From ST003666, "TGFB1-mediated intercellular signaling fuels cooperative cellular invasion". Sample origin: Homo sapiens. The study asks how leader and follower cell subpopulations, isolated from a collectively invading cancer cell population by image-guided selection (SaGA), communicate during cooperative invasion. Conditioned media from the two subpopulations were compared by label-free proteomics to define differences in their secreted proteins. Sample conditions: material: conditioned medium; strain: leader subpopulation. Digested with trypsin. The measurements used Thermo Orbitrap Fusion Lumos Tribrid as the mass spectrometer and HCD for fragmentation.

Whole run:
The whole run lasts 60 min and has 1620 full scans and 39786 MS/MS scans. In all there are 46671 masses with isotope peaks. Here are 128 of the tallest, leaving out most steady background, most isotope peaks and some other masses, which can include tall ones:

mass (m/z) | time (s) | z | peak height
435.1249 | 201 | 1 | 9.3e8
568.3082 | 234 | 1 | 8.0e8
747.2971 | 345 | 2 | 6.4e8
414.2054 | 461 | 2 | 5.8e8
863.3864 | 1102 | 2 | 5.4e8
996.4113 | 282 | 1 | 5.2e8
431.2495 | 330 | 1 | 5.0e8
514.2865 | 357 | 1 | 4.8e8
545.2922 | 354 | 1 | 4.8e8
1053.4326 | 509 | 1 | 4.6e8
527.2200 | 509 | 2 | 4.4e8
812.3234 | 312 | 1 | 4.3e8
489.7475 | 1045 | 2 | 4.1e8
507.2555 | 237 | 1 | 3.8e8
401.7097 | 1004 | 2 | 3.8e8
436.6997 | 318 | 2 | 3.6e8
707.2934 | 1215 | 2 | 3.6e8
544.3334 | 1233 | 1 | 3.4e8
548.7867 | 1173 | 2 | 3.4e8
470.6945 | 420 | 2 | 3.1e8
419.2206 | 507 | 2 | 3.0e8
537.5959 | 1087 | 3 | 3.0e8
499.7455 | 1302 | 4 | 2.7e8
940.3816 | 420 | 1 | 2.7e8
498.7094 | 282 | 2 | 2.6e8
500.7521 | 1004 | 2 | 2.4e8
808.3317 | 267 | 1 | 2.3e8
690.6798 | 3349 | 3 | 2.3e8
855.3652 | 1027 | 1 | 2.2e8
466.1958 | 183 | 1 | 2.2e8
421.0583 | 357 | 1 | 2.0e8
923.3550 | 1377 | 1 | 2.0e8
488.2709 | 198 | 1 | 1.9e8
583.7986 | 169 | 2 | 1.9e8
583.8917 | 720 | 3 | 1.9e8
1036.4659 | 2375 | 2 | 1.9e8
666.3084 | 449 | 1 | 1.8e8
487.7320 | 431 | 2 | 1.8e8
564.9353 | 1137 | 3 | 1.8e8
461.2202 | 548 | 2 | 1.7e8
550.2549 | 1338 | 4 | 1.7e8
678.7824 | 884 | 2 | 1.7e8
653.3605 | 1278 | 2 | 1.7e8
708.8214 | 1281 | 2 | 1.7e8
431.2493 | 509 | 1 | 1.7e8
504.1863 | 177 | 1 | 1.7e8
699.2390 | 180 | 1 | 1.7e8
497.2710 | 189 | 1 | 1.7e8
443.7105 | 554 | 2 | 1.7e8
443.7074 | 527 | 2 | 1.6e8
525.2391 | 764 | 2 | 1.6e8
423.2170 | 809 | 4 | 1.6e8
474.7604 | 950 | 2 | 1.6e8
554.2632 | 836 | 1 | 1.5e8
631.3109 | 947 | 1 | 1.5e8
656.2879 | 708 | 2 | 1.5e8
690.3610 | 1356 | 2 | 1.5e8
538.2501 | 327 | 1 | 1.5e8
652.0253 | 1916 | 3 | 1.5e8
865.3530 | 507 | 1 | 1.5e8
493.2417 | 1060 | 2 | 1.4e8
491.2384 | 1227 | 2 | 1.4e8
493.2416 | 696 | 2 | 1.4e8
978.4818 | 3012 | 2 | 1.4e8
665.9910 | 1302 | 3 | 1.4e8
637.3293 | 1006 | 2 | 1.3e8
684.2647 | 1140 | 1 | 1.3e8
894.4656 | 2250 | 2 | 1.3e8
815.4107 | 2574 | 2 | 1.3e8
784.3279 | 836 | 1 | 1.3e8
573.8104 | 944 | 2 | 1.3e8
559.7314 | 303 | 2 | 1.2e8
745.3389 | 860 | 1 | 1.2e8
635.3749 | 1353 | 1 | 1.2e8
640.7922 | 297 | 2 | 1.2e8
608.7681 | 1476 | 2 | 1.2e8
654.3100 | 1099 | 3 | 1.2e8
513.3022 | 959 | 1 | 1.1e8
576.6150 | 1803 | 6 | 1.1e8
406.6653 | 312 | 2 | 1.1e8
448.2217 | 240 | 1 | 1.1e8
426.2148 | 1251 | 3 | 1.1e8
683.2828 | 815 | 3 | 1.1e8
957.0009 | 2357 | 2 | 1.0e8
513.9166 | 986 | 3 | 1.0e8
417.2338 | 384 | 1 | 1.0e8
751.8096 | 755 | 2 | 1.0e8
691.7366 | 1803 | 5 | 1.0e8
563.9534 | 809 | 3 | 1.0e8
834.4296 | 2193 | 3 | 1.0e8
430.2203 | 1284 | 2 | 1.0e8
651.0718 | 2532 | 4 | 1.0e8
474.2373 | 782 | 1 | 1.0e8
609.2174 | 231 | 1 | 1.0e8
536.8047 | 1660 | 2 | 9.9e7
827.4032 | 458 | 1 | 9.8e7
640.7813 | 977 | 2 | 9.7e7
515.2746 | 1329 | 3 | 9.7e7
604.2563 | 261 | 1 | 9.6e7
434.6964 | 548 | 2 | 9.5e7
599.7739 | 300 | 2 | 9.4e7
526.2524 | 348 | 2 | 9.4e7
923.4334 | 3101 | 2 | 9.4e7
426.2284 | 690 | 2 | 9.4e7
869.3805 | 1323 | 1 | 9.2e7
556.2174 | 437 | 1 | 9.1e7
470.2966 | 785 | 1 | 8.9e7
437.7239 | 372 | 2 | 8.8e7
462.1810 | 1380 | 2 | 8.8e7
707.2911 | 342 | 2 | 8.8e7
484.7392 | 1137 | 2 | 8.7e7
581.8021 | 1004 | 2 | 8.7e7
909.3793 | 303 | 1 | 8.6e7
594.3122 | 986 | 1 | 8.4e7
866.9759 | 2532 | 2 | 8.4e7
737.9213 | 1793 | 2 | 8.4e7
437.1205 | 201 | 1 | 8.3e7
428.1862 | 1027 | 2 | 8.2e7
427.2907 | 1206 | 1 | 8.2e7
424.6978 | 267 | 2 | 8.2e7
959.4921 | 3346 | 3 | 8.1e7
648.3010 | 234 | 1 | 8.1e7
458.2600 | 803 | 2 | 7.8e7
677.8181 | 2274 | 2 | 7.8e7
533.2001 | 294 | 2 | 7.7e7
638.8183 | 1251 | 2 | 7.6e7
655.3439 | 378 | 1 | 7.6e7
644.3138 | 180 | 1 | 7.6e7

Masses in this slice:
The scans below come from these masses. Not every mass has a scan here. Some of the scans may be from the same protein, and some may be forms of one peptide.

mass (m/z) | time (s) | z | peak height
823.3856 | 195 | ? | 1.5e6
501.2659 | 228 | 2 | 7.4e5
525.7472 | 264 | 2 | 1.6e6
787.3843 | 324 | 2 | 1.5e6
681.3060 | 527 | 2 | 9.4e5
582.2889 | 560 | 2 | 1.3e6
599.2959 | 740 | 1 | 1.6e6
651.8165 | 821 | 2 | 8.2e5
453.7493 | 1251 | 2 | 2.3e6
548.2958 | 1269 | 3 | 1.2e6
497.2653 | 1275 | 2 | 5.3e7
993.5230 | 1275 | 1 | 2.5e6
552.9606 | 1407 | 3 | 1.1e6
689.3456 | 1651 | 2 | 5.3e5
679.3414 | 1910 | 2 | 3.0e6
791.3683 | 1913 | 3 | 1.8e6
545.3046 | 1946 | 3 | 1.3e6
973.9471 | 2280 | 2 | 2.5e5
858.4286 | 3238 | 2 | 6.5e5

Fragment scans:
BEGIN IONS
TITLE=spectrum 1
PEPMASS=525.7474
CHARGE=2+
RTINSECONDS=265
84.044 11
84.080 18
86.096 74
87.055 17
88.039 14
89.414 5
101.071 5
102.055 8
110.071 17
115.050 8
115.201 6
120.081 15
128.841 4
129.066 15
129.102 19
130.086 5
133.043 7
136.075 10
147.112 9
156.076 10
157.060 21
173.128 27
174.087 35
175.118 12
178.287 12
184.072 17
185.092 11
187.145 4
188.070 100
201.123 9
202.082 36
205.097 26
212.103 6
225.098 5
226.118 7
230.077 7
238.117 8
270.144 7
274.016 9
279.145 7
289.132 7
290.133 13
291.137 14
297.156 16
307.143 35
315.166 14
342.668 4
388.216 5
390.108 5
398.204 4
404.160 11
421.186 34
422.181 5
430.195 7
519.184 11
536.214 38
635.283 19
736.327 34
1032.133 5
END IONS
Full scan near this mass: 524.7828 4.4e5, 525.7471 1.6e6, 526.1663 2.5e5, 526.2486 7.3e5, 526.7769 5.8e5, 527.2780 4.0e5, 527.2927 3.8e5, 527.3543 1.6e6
Fragment annotation:
- y1, 147.112
- y2, 307.143
- y3, 421.186
- y4, 536.214
- y5, 635.283
- y6, 736.327
- b2, 202.082
- b3, 315.166
- y1-18, 129.102
- y1-17, 130.086
- y2-18, 289.132
- y3-17, 404.160
- y4-17, 519.184
- b2-18, 184.072
- b3-18, 297.156
- b4-18, 398.204
- a1, 87.055
- a2, 174.087
- int SI-28, 173.128
- int SI, 201.123
- int DN, 230.077
- int DNC[Carbamidomethyl], 390.108
- int TVDN, 430.195
- imm(K-17), 84.080
- imm(L/I), 86.096
- imm(D), 88.039
- imm(C(cam)), 133.043
Leading candidate: NSITVDNC[Carbamidomethyl]K
Conf.: 99%

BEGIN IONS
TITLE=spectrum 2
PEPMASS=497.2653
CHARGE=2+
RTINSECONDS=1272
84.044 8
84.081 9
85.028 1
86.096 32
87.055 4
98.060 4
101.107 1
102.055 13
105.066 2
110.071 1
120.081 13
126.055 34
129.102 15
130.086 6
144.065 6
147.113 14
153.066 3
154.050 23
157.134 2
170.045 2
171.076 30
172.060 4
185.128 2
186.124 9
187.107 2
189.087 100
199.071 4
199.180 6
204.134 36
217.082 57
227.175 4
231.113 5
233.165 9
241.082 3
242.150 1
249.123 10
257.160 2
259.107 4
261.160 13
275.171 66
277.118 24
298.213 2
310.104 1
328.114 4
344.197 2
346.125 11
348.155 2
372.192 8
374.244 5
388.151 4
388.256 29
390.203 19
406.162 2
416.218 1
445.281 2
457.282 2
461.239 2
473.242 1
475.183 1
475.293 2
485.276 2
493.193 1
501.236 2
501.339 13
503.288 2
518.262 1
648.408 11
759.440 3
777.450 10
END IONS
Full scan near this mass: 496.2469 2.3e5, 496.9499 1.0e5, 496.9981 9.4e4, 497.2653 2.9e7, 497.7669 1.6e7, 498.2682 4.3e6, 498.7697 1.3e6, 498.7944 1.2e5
Fragment annotation:
- y1, 147.113
- y2, 204.134
- y3, 275.171
- y4, 388.256
- y5, 501.339
- y6, 648.408
- y7, 777.450
- b2, 217.082
- b3, 346.125
- b4, 493.193
- y1-18, 129.102
- y1-17, 130.086
- y2-18, 186.124
- y2-17, 187.107
- y3-18, 257.160
- y7-18, 759.440
- b2-18, 199.071
- b3-18, 328.114
- b4-18, 475.183
- a2, 189.087
- int IA-28, 157.134
- int IA, 185.128
- int LI-28, 199.180
- int LI, 227.175
- int FL-28, 233.165
- int IAG, 242.150
- int EF-28, 249.123
- int EF-18, 259.107
- int FL, 261.160
- int EF, 277.118
- int LIA, 298.213
- int EFL-18, 372.192
- int FLI, 374.244
- int EEF-18, 388.151
- int EFL, 390.203
- int EEF, 406.162
- int FLIA, 445.281
- int EFLI, 503.288
- imm(E-18), 84.044
- imm(K-17), 84.081
- imm(L/I), 86.096
- imm(K), 101.107
- imm(E), 102.055
- imm(F), 120.081
Leading candidate: SEEFLIAGK
Conf.: 99%

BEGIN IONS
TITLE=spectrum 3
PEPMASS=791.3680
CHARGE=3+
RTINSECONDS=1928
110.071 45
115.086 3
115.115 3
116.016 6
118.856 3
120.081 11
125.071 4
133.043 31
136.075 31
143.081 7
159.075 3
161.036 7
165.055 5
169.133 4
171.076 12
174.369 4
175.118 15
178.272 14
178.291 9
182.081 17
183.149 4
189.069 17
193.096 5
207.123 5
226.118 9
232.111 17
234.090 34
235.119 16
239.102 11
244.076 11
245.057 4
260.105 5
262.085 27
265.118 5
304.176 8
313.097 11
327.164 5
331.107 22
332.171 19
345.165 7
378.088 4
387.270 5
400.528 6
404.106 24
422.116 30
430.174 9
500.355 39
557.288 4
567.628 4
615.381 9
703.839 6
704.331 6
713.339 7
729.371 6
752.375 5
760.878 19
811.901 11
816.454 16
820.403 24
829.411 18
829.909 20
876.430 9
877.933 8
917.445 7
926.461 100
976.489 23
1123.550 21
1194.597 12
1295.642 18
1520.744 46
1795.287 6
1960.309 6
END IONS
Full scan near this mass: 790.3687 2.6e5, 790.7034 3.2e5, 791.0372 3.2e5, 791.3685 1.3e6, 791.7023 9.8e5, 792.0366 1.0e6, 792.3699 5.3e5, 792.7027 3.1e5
Fragment annotation:
- y1, 175.118
- y3, 387.270
- y4, 500.355
- y5, 615.381
- y7, 816.454
- y8, 976.489
- y9, 1123.550
- y10, 1194.597
- y11, 1295.642
- y13, 1520.744
- y13(2+), 760.878
- y14(2+), 829.411
- y15(2+), 877.933
- y16(2+), 926.461
- b2, 262.085
- b3, 422.116
- y12-17(2+), 703.839
- y14-18(2+), 820.403
- y16-18(2+), 917.445
- b2-18, 244.076
- b3-18, 404.106
- a1, 133.043
- a2, 234.090
- int PH-28, 207.123
- int PQ, 226.118
- int C[Carbamidomethyl]V-28, 232.111
- int PH, 235.119
- int C[Carbamidomethyl]V, 260.105
- int PQT, 327.164
- int PPH, 332.171
- imm(H), 110.071
- imm(F), 120.081
- y14(2+) iso1, 829.909
Leading candidate: C[Carbamidomethyl]TC[Carbamidomethyl]VPPHPQTAFC[Carbamidomethyl]NSDLVIR
Conf.: 99%

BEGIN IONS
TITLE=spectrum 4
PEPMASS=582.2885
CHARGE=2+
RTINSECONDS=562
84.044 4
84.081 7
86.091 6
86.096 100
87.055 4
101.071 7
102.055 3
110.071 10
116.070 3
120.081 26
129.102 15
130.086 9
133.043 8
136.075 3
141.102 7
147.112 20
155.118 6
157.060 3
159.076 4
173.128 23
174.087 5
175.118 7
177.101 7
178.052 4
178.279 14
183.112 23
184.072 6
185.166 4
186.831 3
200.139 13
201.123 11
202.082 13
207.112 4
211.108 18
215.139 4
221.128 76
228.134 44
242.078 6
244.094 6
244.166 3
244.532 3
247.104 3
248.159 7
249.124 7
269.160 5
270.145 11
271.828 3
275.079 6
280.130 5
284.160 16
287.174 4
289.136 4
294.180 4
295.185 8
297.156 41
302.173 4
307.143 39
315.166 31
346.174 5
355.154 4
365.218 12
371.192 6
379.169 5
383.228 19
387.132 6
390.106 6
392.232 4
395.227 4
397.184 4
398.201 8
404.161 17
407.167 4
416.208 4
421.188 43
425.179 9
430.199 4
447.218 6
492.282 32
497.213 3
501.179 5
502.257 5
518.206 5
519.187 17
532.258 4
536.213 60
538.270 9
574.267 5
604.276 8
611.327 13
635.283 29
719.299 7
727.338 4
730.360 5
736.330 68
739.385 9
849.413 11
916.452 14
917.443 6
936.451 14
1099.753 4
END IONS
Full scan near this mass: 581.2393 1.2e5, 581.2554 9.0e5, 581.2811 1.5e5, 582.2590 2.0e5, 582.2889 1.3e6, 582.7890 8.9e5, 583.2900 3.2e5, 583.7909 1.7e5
Compared with scan 1, this peptide measures about 113.08 Da heavier. Recurring here: scan 1's y1, y2, y3, y4, y5 and y6. Moved by the same mass: that scan's b2 to 315.166 (b3 here).
Fragment annotation:
- y1, 147.112
- y2, 307.143
- y3, 421.188
- y4, 536.213
- y5, 635.283
- y6, 736.330
- y7, 849.413
- y8, 936.451
- b2, 228.134
- b3, 315.166
- y1-18, 129.102
- y1-17, 130.086
- y3-17, 404.161
- y4-18, 518.206
- y4-17, 519.187
- y6-17, 719.299
- y7-18(2+), 416.208
- b2-17, 211.108
- b3-18, 297.156
- a2, 200.139
- a3, 287.174
- int SI-28, 173.128
- int NS-28, 174.087
- int SI-18, 183.112
- int NS-18, 184.072
- int SI, 201.123
- int NS, 202.082
- int IT, 215.139
- int NC[Carbamidomethyl], 275.079
- int SIT-18, 284.160
- int SIT, 302.173
- int DNC[Carbamidomethyl], 390.106
- imm(K-17), 84.081
- imm(L/I), 86.096
- imm(N), 87.055
- imm(C(cam)), 133.043
Leading candidate: INSITVDNC[Carbamidomethyl]K
Conf.: 99%

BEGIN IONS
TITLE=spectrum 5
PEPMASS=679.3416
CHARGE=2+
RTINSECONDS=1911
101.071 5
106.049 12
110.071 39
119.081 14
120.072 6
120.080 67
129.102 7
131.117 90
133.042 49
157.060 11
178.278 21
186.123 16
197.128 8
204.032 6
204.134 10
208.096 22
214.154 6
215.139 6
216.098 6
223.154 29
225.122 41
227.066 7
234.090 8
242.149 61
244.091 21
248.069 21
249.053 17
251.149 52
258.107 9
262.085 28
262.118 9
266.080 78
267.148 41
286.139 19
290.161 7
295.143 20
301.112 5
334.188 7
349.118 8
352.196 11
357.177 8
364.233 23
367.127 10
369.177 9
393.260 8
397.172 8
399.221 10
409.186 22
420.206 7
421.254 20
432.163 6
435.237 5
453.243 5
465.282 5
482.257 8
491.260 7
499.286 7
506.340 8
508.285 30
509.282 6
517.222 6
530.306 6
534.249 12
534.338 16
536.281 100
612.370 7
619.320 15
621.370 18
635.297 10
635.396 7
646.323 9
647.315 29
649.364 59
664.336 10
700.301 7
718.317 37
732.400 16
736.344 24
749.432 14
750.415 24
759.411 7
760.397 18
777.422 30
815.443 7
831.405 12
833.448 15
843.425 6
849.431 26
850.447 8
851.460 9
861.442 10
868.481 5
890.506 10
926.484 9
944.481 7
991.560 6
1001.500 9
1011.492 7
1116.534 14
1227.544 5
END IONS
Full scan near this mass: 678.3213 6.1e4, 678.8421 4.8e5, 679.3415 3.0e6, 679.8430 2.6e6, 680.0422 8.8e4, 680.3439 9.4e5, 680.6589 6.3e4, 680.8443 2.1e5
Fragment annotation:
- y1, 106.049
- y2, 266.080
- y3, 367.127
- y6, 718.317
- y7, 831.405
- y8, 944.481
- y9, 1001.500
- y10, 1116.534
- b2, 242.149
- b3, 357.177
- b7, 777.422
- b8, 890.506
- b9, 991.560
- y2-18, 248.069
- y3-18, 349.118
- y6-18, 700.301
- b2-17, 225.122
- b4-17, 397.172
- b7-18, 759.411
- b7-17, 760.397
- a2, 214.154
- a7, 749.432
- int DGL, 286.139
- int QDG, 301.112
- int HIT-18, 334.188
- int HIT, 352.196
- int LLH, 364.233
- int DGLL, 399.221
- int GLLH, 421.254
- int HITT, 453.243
- int LHIT, 465.282
- imm(Q), 101.071
- imm(H), 110.071
- imm(C(cam)), 133.042
Leading candidate: LQDGLLHITTC[Carbamidomethyl]S
Conf.: 99%

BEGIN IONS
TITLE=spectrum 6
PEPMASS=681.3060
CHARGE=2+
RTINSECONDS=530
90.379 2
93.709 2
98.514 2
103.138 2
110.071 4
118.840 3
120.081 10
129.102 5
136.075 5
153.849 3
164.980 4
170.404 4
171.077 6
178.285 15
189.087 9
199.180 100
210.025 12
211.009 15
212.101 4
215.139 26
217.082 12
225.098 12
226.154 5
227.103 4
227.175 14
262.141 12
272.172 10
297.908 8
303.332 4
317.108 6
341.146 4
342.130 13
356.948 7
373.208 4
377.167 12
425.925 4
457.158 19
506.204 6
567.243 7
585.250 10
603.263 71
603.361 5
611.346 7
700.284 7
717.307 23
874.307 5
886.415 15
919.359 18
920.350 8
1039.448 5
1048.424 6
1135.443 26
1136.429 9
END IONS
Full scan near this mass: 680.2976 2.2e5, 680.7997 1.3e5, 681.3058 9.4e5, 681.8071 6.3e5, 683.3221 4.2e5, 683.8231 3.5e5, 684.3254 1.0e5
Fragment annotation:
- y2, 262.141
- y3, 377.167
- y4, 506.204
- y5, 603.263
- y6, 717.307
- y8, 919.359
- y9, 1048.424
- y10, 1135.443
- b2, 227.175
- y1-18, 129.102
- y5-18, 585.250
- y6-17, 700.284
- a2, 199.180
- int SE-28, 189.087
- int NP, 212.101
- int SE, 217.082
- int PE, 227.103
- int SDN, 317.108
- int NPE, 341.146
- int PED, 342.130
- int PEDD, 457.158
Leading candidate: LISESDNPEDDK
Conf.: 99%

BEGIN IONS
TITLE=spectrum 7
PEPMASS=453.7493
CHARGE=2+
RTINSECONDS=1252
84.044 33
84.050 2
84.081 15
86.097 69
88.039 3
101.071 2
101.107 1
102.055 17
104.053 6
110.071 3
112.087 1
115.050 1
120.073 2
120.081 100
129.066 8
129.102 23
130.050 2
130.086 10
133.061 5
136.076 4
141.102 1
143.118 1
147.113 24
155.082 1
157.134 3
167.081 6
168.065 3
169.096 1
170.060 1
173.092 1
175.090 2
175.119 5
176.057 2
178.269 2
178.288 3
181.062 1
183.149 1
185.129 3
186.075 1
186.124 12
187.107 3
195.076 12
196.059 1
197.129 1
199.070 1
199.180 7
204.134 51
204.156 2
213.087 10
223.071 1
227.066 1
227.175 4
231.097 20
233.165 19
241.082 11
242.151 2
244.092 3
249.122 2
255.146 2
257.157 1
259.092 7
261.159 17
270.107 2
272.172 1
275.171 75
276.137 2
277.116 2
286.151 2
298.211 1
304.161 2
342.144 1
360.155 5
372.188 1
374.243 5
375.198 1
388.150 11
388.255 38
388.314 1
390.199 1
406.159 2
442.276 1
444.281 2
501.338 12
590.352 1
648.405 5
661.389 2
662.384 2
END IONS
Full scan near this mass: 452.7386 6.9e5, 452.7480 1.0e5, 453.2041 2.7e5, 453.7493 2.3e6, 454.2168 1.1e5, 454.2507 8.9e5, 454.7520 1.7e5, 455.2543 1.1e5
Compared with scan 2, the neutral mass is about 87.03 Da lighter. Recurring here: scan 2's y1, y2, y3, y4, y5 and y6. Shifted by that mass: scan 2's b3 to 259.092 (b2 here), b4 to 406.159 (b3 here).
Fragment annotation:
- y1, 147.113
- y2, 204.134
- y3, 275.171
- y4, 388.255
- y5, 501.338
- y6, 648.405
- b2, 259.092
- b3, 406.159
- y1-18, 129.102
- y1-17, 130.086
- y2-18, 186.124
- y2-17, 187.107
- b2-18, 241.082
- b3-18, 388.150
- a1, 102.055
- a2, 231.097
- int AG-28, 101.071
- int AG, 129.066
- int IA-28, 157.134
- int IA, 185.129
- int LI-28, 199.180
- int LI, 227.175
- int FL-28, 233.165
- int IAG, 242.151
- int EF-28, 249.122
- int FL, 261.159
- int EF, 277.116
- int LIA, 298.211
- int FLI, 374.243
- int EFL, 390.199
- imm(E-18), 84.044
- imm(K-17), 84.081
- imm(L/I), 86.097
- imm(K), 101.107
- imm(F), 120.081
Leading candidate: EEFLIAGK
Conf.: 99%

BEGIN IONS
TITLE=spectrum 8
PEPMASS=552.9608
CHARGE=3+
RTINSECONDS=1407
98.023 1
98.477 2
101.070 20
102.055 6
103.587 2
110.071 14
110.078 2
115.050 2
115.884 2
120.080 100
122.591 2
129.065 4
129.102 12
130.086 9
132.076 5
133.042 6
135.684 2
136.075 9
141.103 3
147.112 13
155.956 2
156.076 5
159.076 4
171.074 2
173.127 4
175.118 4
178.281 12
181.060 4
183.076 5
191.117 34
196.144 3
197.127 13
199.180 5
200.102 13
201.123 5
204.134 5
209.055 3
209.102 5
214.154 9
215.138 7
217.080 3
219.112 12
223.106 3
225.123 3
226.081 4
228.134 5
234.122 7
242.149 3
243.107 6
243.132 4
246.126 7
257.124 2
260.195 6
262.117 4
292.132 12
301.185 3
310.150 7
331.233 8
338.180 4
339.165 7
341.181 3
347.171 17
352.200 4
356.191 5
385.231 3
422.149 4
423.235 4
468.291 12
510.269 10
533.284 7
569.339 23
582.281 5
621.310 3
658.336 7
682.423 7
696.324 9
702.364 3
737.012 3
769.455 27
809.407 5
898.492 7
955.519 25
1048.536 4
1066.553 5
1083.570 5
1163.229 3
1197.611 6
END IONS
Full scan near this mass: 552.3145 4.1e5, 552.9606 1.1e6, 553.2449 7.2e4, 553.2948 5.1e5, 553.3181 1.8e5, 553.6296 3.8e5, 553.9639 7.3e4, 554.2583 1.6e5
Fragment annotation:
- y1, 147.112
- y2, 260.195
- y3, 331.233
- y4, 468.291
- y5, 569.339
- y6, 682.423
- y7, 769.455
- y7(2+), 385.231
- y8, 898.492
- y9, 955.519
- y10, 1083.570
- y11, 1197.611
- b2, 219.112
- b3, 347.171
- y1-18, 129.102
- y1-17, 130.086
- y10-17, 1066.553
- y10-18(2+), 533.284
- a2, 191.117
- int SI-28, 173.127
- int IT-18, 197.127
- int AQ, 200.102
- int SI, 201.123
- int HA, 209.102
- int QI-28, 214.154
- int IT, 215.138
- int ES, 217.080
- int IN, 228.134
- int QI, 242.149
- int NQ, 243.107
- int THA, 310.150
- int ITH, 352.200
- int QIN, 356.191
- int ITHA, 423.235
- imm(Q), 101.070
- imm(E), 102.055
- imm(H), 110.071
- imm(F), 120.080
Leading candidate: FAQINQGESITHALK
Conf.: 99%

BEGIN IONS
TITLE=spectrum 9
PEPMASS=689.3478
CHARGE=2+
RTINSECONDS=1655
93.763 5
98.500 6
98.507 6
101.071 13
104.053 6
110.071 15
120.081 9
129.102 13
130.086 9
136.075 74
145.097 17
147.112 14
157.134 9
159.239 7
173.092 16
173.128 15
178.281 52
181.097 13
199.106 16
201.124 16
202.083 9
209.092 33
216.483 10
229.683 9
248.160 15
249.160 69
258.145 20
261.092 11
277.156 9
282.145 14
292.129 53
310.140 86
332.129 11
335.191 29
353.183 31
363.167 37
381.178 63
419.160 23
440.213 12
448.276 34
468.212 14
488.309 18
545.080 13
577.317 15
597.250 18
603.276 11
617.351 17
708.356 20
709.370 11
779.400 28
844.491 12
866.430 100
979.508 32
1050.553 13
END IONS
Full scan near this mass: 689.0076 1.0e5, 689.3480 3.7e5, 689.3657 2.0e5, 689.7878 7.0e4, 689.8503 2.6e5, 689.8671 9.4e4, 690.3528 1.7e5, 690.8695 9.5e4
Fragment annotation:
- y1, 147.112
- y2, 248.160
- y3, 335.191
- y4, 448.276
- y5, 577.317
- y6, 708.356
- y7, 779.400
- y8, 866.430
- y9, 979.508
- y10, 1050.553
- y1-18, 129.102
- y1-17, 130.086
- b2-18, 209.092
- b3-18, 310.140
- b4-18, 381.178
- a2, 199.106
- int TA-28, 145.097
- int TA, 173.092
- int IS-28, 173.128
- int IS, 201.124
- int ME, 261.092
- int SAME, 419.160
- imm(M), 104.053
Leading candidate: EPTAISAMELSTK
Conf.: 99%

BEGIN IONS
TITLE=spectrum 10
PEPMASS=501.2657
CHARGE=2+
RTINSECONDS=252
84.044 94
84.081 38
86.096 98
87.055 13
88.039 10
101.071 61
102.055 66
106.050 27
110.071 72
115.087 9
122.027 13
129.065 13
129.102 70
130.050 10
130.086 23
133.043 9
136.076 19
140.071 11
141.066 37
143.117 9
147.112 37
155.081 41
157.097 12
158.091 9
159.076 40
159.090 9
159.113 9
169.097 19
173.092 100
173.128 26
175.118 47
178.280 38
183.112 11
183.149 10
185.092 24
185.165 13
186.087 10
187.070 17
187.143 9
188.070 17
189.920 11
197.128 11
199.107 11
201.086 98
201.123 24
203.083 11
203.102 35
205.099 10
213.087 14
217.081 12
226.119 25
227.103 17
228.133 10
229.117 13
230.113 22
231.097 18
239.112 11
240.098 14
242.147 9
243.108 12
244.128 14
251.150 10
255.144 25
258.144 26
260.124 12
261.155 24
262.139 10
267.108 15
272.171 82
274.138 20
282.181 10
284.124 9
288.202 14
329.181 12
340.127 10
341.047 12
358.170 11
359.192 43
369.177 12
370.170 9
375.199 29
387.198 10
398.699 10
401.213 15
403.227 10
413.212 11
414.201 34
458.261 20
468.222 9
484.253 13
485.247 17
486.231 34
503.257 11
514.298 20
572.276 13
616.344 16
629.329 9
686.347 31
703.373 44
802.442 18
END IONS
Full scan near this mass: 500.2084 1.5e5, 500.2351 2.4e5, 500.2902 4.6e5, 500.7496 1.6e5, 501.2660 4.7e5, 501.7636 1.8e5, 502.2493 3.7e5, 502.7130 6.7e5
Fragment annotation:
- y1, 175.118
- y2, 272.171
- y3, 401.213
- y4, 514.298
- b3, 359.192
- y1-17, 158.091
- y2-17, 255.144
- imm(E-18), 84.044
- imm(K-17), 84.081
- imm(L/I), 86.096
- imm(E), 102.055
Leading candidate: TKEELEPR
Conf.: 65%
Close rivals: something unlisted (35%)

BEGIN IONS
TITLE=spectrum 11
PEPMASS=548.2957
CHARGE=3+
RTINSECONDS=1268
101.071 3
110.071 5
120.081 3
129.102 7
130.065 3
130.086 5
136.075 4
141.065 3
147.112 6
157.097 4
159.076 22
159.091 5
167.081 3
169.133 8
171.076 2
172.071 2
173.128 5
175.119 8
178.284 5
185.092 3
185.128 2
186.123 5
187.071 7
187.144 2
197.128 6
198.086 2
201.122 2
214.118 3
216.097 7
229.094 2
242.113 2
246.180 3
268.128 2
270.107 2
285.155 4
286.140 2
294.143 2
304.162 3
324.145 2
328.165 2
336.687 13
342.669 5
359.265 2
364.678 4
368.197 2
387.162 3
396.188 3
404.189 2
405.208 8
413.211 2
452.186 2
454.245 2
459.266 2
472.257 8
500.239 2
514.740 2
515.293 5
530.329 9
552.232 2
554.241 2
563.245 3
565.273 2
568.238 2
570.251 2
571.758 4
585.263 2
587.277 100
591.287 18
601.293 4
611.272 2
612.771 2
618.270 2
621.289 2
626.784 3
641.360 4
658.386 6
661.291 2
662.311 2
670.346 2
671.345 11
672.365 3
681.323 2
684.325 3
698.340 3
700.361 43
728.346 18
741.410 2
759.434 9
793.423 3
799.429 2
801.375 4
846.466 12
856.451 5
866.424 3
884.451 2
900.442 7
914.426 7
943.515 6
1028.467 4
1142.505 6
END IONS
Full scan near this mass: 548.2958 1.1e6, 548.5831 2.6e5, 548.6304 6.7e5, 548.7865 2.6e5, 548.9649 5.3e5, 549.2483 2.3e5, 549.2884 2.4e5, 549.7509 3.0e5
Fragment annotation:
- y1, 147.112
- y2, 246.180
- y3, 359.265
- y5, 530.329
- y6, 658.386
- y7, 759.434
- y8, 846.466
- y9, 943.515
- b2, 201.122
- b4, 472.257
- b5, 587.277
- b5(2+), 294.143
- b6, 700.361
- b8, 884.451
- y1-18, 129.102
- y1-17, 130.086
- y6-17, 641.360
- b4-18, 454.245
- b5-17, 570.251
- b8-18, 866.424
- a2, 173.128
- a6, 672.365
- a8, 856.451
- int PS-28, 157.097
- int PS-18, 167.081
- int GN, 172.071
- int PS, 185.092
- int PST-18, 268.128
- int GNL, 285.155
- int PST, 286.140
- int RDD, 387.162
- int QGNL, 413.211
- int PSTQGN, 585.263
- imm(Q), 101.071
Leading candidate: SIRDDIPSTQGNLVK
Conf.: 99%

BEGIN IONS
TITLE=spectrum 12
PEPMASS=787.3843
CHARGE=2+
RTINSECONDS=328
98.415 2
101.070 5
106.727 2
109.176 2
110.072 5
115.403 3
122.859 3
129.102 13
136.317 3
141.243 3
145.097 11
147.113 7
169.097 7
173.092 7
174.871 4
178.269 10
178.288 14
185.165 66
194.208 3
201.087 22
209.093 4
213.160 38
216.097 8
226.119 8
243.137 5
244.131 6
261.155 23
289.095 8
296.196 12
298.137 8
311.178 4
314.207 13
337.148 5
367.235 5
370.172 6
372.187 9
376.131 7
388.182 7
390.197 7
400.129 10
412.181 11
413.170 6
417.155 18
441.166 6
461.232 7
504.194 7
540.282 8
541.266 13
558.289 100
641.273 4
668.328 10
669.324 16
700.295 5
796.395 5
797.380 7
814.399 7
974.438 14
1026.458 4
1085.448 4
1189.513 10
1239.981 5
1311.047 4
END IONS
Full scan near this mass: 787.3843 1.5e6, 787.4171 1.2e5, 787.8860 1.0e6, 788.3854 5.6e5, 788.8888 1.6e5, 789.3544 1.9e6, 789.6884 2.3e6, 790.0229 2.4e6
Fragment annotation:
- y1, 147.113
- y2, 261.155
- y3, 390.197
- y4, 461.232
- y5, 558.289
- y7, 814.399
- y8, 974.438
- y10, 1189.513
- b2, 213.160
- b3, 314.207
- y1-18, 129.102
- y2-17, 244.131
- y3-18, 372.187
- y5-18, 540.282
- y5-17, 541.266
- y6-18, 668.328
- y6-17, 669.324
- y7-18, 796.395
- y7-17, 797.380
- b3-18, 296.196
- b4-18, 367.235
- a2, 185.165
- int TA-28, 145.097
- int PA, 169.097
- int TA, 173.092
- int AE, 201.087
- int SQ, 216.097
- int QP, 226.119
- int QC[Carbamidomethyl], 289.095
- int PAE, 298.137
- int SQC[Carbamidomethyl], 376.131
- int TASQ, 388.182
- int PAEN, 412.181
- int QC[Carbamidomethyl]Q, 417.155
- imm(Q), 101.070
Leading candidate: LVTASQC[Carbamidomethyl]QQPAENK
Conf.: 99%

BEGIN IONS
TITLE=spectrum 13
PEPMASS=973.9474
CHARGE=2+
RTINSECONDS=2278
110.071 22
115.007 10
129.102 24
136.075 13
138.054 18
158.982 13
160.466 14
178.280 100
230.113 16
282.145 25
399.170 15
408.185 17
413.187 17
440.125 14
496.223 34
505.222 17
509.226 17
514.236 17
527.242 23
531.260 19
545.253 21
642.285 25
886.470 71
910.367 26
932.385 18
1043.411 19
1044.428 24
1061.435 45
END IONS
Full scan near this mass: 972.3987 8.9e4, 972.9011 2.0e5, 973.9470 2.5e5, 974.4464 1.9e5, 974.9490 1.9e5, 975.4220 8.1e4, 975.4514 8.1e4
Fragment annotation:
- y8, 886.470
- b5, 545.253
- b8, 932.385
- b9, 1061.435
- b5-18, 527.242
- b9-18, 1043.411
- int PPS, 282.145
- int PPSM, 413.187
- int PPSMT, 514.236
Leading candidate: ETAKDEEEEPPSMTQLL
Conf.: 60%
Close rivals: something unlisted (40%)

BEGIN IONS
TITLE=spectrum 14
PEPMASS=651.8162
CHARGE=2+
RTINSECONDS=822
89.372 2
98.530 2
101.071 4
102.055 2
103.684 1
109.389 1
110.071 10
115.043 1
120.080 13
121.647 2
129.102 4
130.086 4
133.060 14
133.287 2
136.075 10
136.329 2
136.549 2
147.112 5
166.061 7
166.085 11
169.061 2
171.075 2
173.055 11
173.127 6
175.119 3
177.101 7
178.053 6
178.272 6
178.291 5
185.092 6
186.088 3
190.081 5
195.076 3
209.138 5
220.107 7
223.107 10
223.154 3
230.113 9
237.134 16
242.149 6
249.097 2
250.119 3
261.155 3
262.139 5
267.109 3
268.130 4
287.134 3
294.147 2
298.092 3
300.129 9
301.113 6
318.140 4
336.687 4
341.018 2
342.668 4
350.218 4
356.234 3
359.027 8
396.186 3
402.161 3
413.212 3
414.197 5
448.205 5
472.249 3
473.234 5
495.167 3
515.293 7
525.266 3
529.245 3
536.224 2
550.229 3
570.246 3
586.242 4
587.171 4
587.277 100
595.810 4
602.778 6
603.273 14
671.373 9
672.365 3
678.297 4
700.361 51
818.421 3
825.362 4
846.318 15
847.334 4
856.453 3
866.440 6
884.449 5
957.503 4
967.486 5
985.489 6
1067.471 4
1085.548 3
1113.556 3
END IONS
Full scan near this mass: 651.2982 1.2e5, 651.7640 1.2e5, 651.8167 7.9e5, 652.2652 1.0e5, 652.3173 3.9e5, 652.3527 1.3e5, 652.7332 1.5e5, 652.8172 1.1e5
Compared with scan 11, this peptide measures about 340.25 Da lighter. Recurring here: scan 11's b4, b5, b6 and b8. Moved by the same mass: that scan's y5 to 190.081 (y2 here), y6 to 318.140 (y3 here), y9 to 603.273 (y6 here).
Fragment annotation:
- y1, 133.060
- y2, 190.081
- y3, 318.140
- y6, 603.273
- b4, 472.249
- b5, 587.277
- b6, 700.361
- b8, 884.449
- b9, 985.489
- b10, 1113.556
- y2-17, 173.055
- y3-18, 300.129
- y3-17, 301.113
- y4-17, 402.161
- y6-17, 586.242
- b5-17, 570.246
- b8-18, 866.440
- b9-18, 967.486
- a2, 173.127
- a6, 672.365
- a8, 856.453
- a9, 957.503
- a10, 1085.548
- int PS, 185.092
- int QG, 186.088
- int TQ, 230.113
- int TQG, 287.134
- int PSTQ, 414.197
- imm(Q), 101.071
Leading candidate: SIRDDIPSTQGN
Conf.: 99%

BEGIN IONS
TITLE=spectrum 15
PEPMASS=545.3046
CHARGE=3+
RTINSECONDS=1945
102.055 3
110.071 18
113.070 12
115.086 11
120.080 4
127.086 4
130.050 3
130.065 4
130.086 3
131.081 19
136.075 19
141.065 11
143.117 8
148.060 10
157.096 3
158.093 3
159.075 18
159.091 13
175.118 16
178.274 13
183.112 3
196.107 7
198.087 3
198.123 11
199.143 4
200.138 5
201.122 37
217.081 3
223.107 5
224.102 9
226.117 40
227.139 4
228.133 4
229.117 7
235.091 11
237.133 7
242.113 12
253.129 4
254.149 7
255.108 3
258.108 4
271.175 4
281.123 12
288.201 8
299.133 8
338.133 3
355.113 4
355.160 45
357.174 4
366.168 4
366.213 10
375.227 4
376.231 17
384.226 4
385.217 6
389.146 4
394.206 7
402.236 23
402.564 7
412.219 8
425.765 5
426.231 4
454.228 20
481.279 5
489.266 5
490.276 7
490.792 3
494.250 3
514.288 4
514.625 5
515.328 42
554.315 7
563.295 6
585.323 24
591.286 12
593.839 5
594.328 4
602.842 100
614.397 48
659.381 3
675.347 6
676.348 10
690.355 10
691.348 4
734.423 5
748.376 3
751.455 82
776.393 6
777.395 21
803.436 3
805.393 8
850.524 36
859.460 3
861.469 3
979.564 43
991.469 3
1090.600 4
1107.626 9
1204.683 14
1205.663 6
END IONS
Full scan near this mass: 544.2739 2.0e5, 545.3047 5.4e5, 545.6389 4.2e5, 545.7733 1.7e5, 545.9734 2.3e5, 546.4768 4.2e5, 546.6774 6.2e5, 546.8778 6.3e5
Fragment annotation:
- y1, 175.118
- y2, 288.201
- y4, 515.328
- y5, 614.397
- y6, 751.455
- y6(2+), 376.231
- y7, 850.524
- y7(2+), 425.765
- y8, 979.564
- y9, 1107.626
- y9(2+), 554.315
- y10, 1204.683
- y10(2+), 602.842
- y11(2+), 659.381
- b2, 159.075
- y1-17, 158.093
- y2-17, 271.175
- y3-17, 385.217
- y6-17, 734.423
- y8-18(2+), 481.279
- y9-17, 1090.600
- y10-18(2+), 593.839
- y10-17(2+), 594.328
- b2-18, 141.065
- b3-18, 242.113
- b4-18, 299.133
- b5-18, 412.219
- a2, 131.081
- int PQ-28, 198.123
- int LN-28, 200.138
- int EV-28, 201.122
- int PQ, 226.117
- int LN, 228.133
- int EV, 229.117
- int VH, 237.133
- int QE, 258.108
- int PQE, 355.160
- int QEV, 357.174
- int PQEV, 454.228
- int PQEVH, 591.286
- int PQEVHV, 690.355
- imm(E), 102.055
- imm(H), 110.071
Leading candidate: GTTGLPQEVHVLNLR
Conf.: 99%

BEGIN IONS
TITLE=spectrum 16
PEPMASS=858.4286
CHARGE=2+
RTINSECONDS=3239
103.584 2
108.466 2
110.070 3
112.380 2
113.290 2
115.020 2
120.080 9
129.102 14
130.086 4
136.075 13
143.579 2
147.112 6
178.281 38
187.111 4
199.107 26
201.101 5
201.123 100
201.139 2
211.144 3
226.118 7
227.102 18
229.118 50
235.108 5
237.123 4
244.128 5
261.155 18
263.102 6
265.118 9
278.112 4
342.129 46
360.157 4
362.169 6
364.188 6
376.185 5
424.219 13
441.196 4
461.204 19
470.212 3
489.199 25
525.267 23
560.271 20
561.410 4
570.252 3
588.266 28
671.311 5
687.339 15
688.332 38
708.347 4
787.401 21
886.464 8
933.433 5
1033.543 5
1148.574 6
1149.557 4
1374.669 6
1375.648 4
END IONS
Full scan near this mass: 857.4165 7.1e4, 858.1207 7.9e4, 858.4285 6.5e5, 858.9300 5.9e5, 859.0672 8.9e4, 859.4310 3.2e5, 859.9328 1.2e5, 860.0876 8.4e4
Fragment annotation:
- y1, 147.112
- y2, 261.155
- y3, 424.219
- y4, 525.267
- y5, 688.332
- y6, 787.401
- y7, 886.464
- y8, 1033.543
- y9, 1148.574
- y11, 1374.669
- b2, 229.118
- y1-18, 129.102
- y1-17, 130.086
- y2-17, 244.128
- y5-17, 671.311
- a2, 201.123
- int PE-28, 199.107
- int LP, 211.144
- int PE, 227.102
- int DF-28, 235.108
- int YT-28, 237.123
- int DF, 263.102
- int YT, 265.118
- int YN, 278.112
- int PED, 342.129
- int DFV, 362.169
- int VYT, 364.188
- int PEDF, 489.199
- int PEDFV, 588.266
- int PEDFVV, 687.339
- imm(F), 120.080
- imm(Y), 136.075
Leading candidate: DLLPEDFVVYTYNK
Conf.: 99%

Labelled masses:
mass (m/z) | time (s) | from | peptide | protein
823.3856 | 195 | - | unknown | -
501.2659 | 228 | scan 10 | TKEELEPR (uncertain) | PREP, if the peptide is right
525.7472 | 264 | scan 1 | NSITVDNC[Carbamidomethyl]K | CAP1
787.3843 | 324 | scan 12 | LVTASQC[Carbamidomethyl]QQPAENK | CAP1
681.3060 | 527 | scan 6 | LISESDNPEDDK | SEMA3A
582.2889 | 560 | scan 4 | INSITVDNC[Carbamidomethyl]K | CAP1
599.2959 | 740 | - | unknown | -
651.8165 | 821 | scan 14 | SIRDDIPSTQGN | TGFBR3
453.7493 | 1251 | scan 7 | EEFLIAGK | TIMP1
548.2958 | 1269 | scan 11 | SIRDDIPSTQGNLVK | TGFBR3
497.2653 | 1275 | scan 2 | SEEFLIAGK | TIMP1
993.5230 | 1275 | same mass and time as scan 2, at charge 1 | SEEFLIAGK | TIMP1
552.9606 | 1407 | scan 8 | FAQINQGESITHALK | CAP1
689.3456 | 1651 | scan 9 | EPTAISAMELSTK | SEMA3A
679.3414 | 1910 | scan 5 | LQDGLLHITTC[Carbamidomethyl]S | TIMP1
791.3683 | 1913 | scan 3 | C[Carbamidomethyl]TC[Carbamidomethyl]VPPHPQTAFC[Carbamidomethyl]NSDLVIR | TIMP1
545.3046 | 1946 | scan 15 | GTTGLPQEVHVLNLR | TGFBR3
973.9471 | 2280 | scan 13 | ETAKDEEEEPPSMTQLL (uncertain) | ADAM9, if the peptide is right
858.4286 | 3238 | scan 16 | DLLPEDFVVYTYNK | ADAM9

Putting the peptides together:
- Scans 1, 4, 8 and 12: 4 peptides of Adenylyl cyclase-associated protein 1 (CAP1, Q01518). These scans cover residues 87-100, 258-272 and 367-376 of its 475 residues.
- Scans 2, 3, 5 and 7: 4 peptides of Metalloproteinase inhibitor 1 (TIMP1, P01033). These scans cover residues 24-43 and 103-123 of its 207 residues.
- Scans 6 and 9: 2 peptides of Semaphorin-3A (SEMA3A, Q14563). These scans cover residues 231-242 and 485-497 of its 771 residues.
- Scans 11, 14 and 15: 3 peptides of Transforming growth factor beta receptor type 3 (TGFBR3, Q03167). These scans cover residues 56-70 and 315-329 of its 851 residues.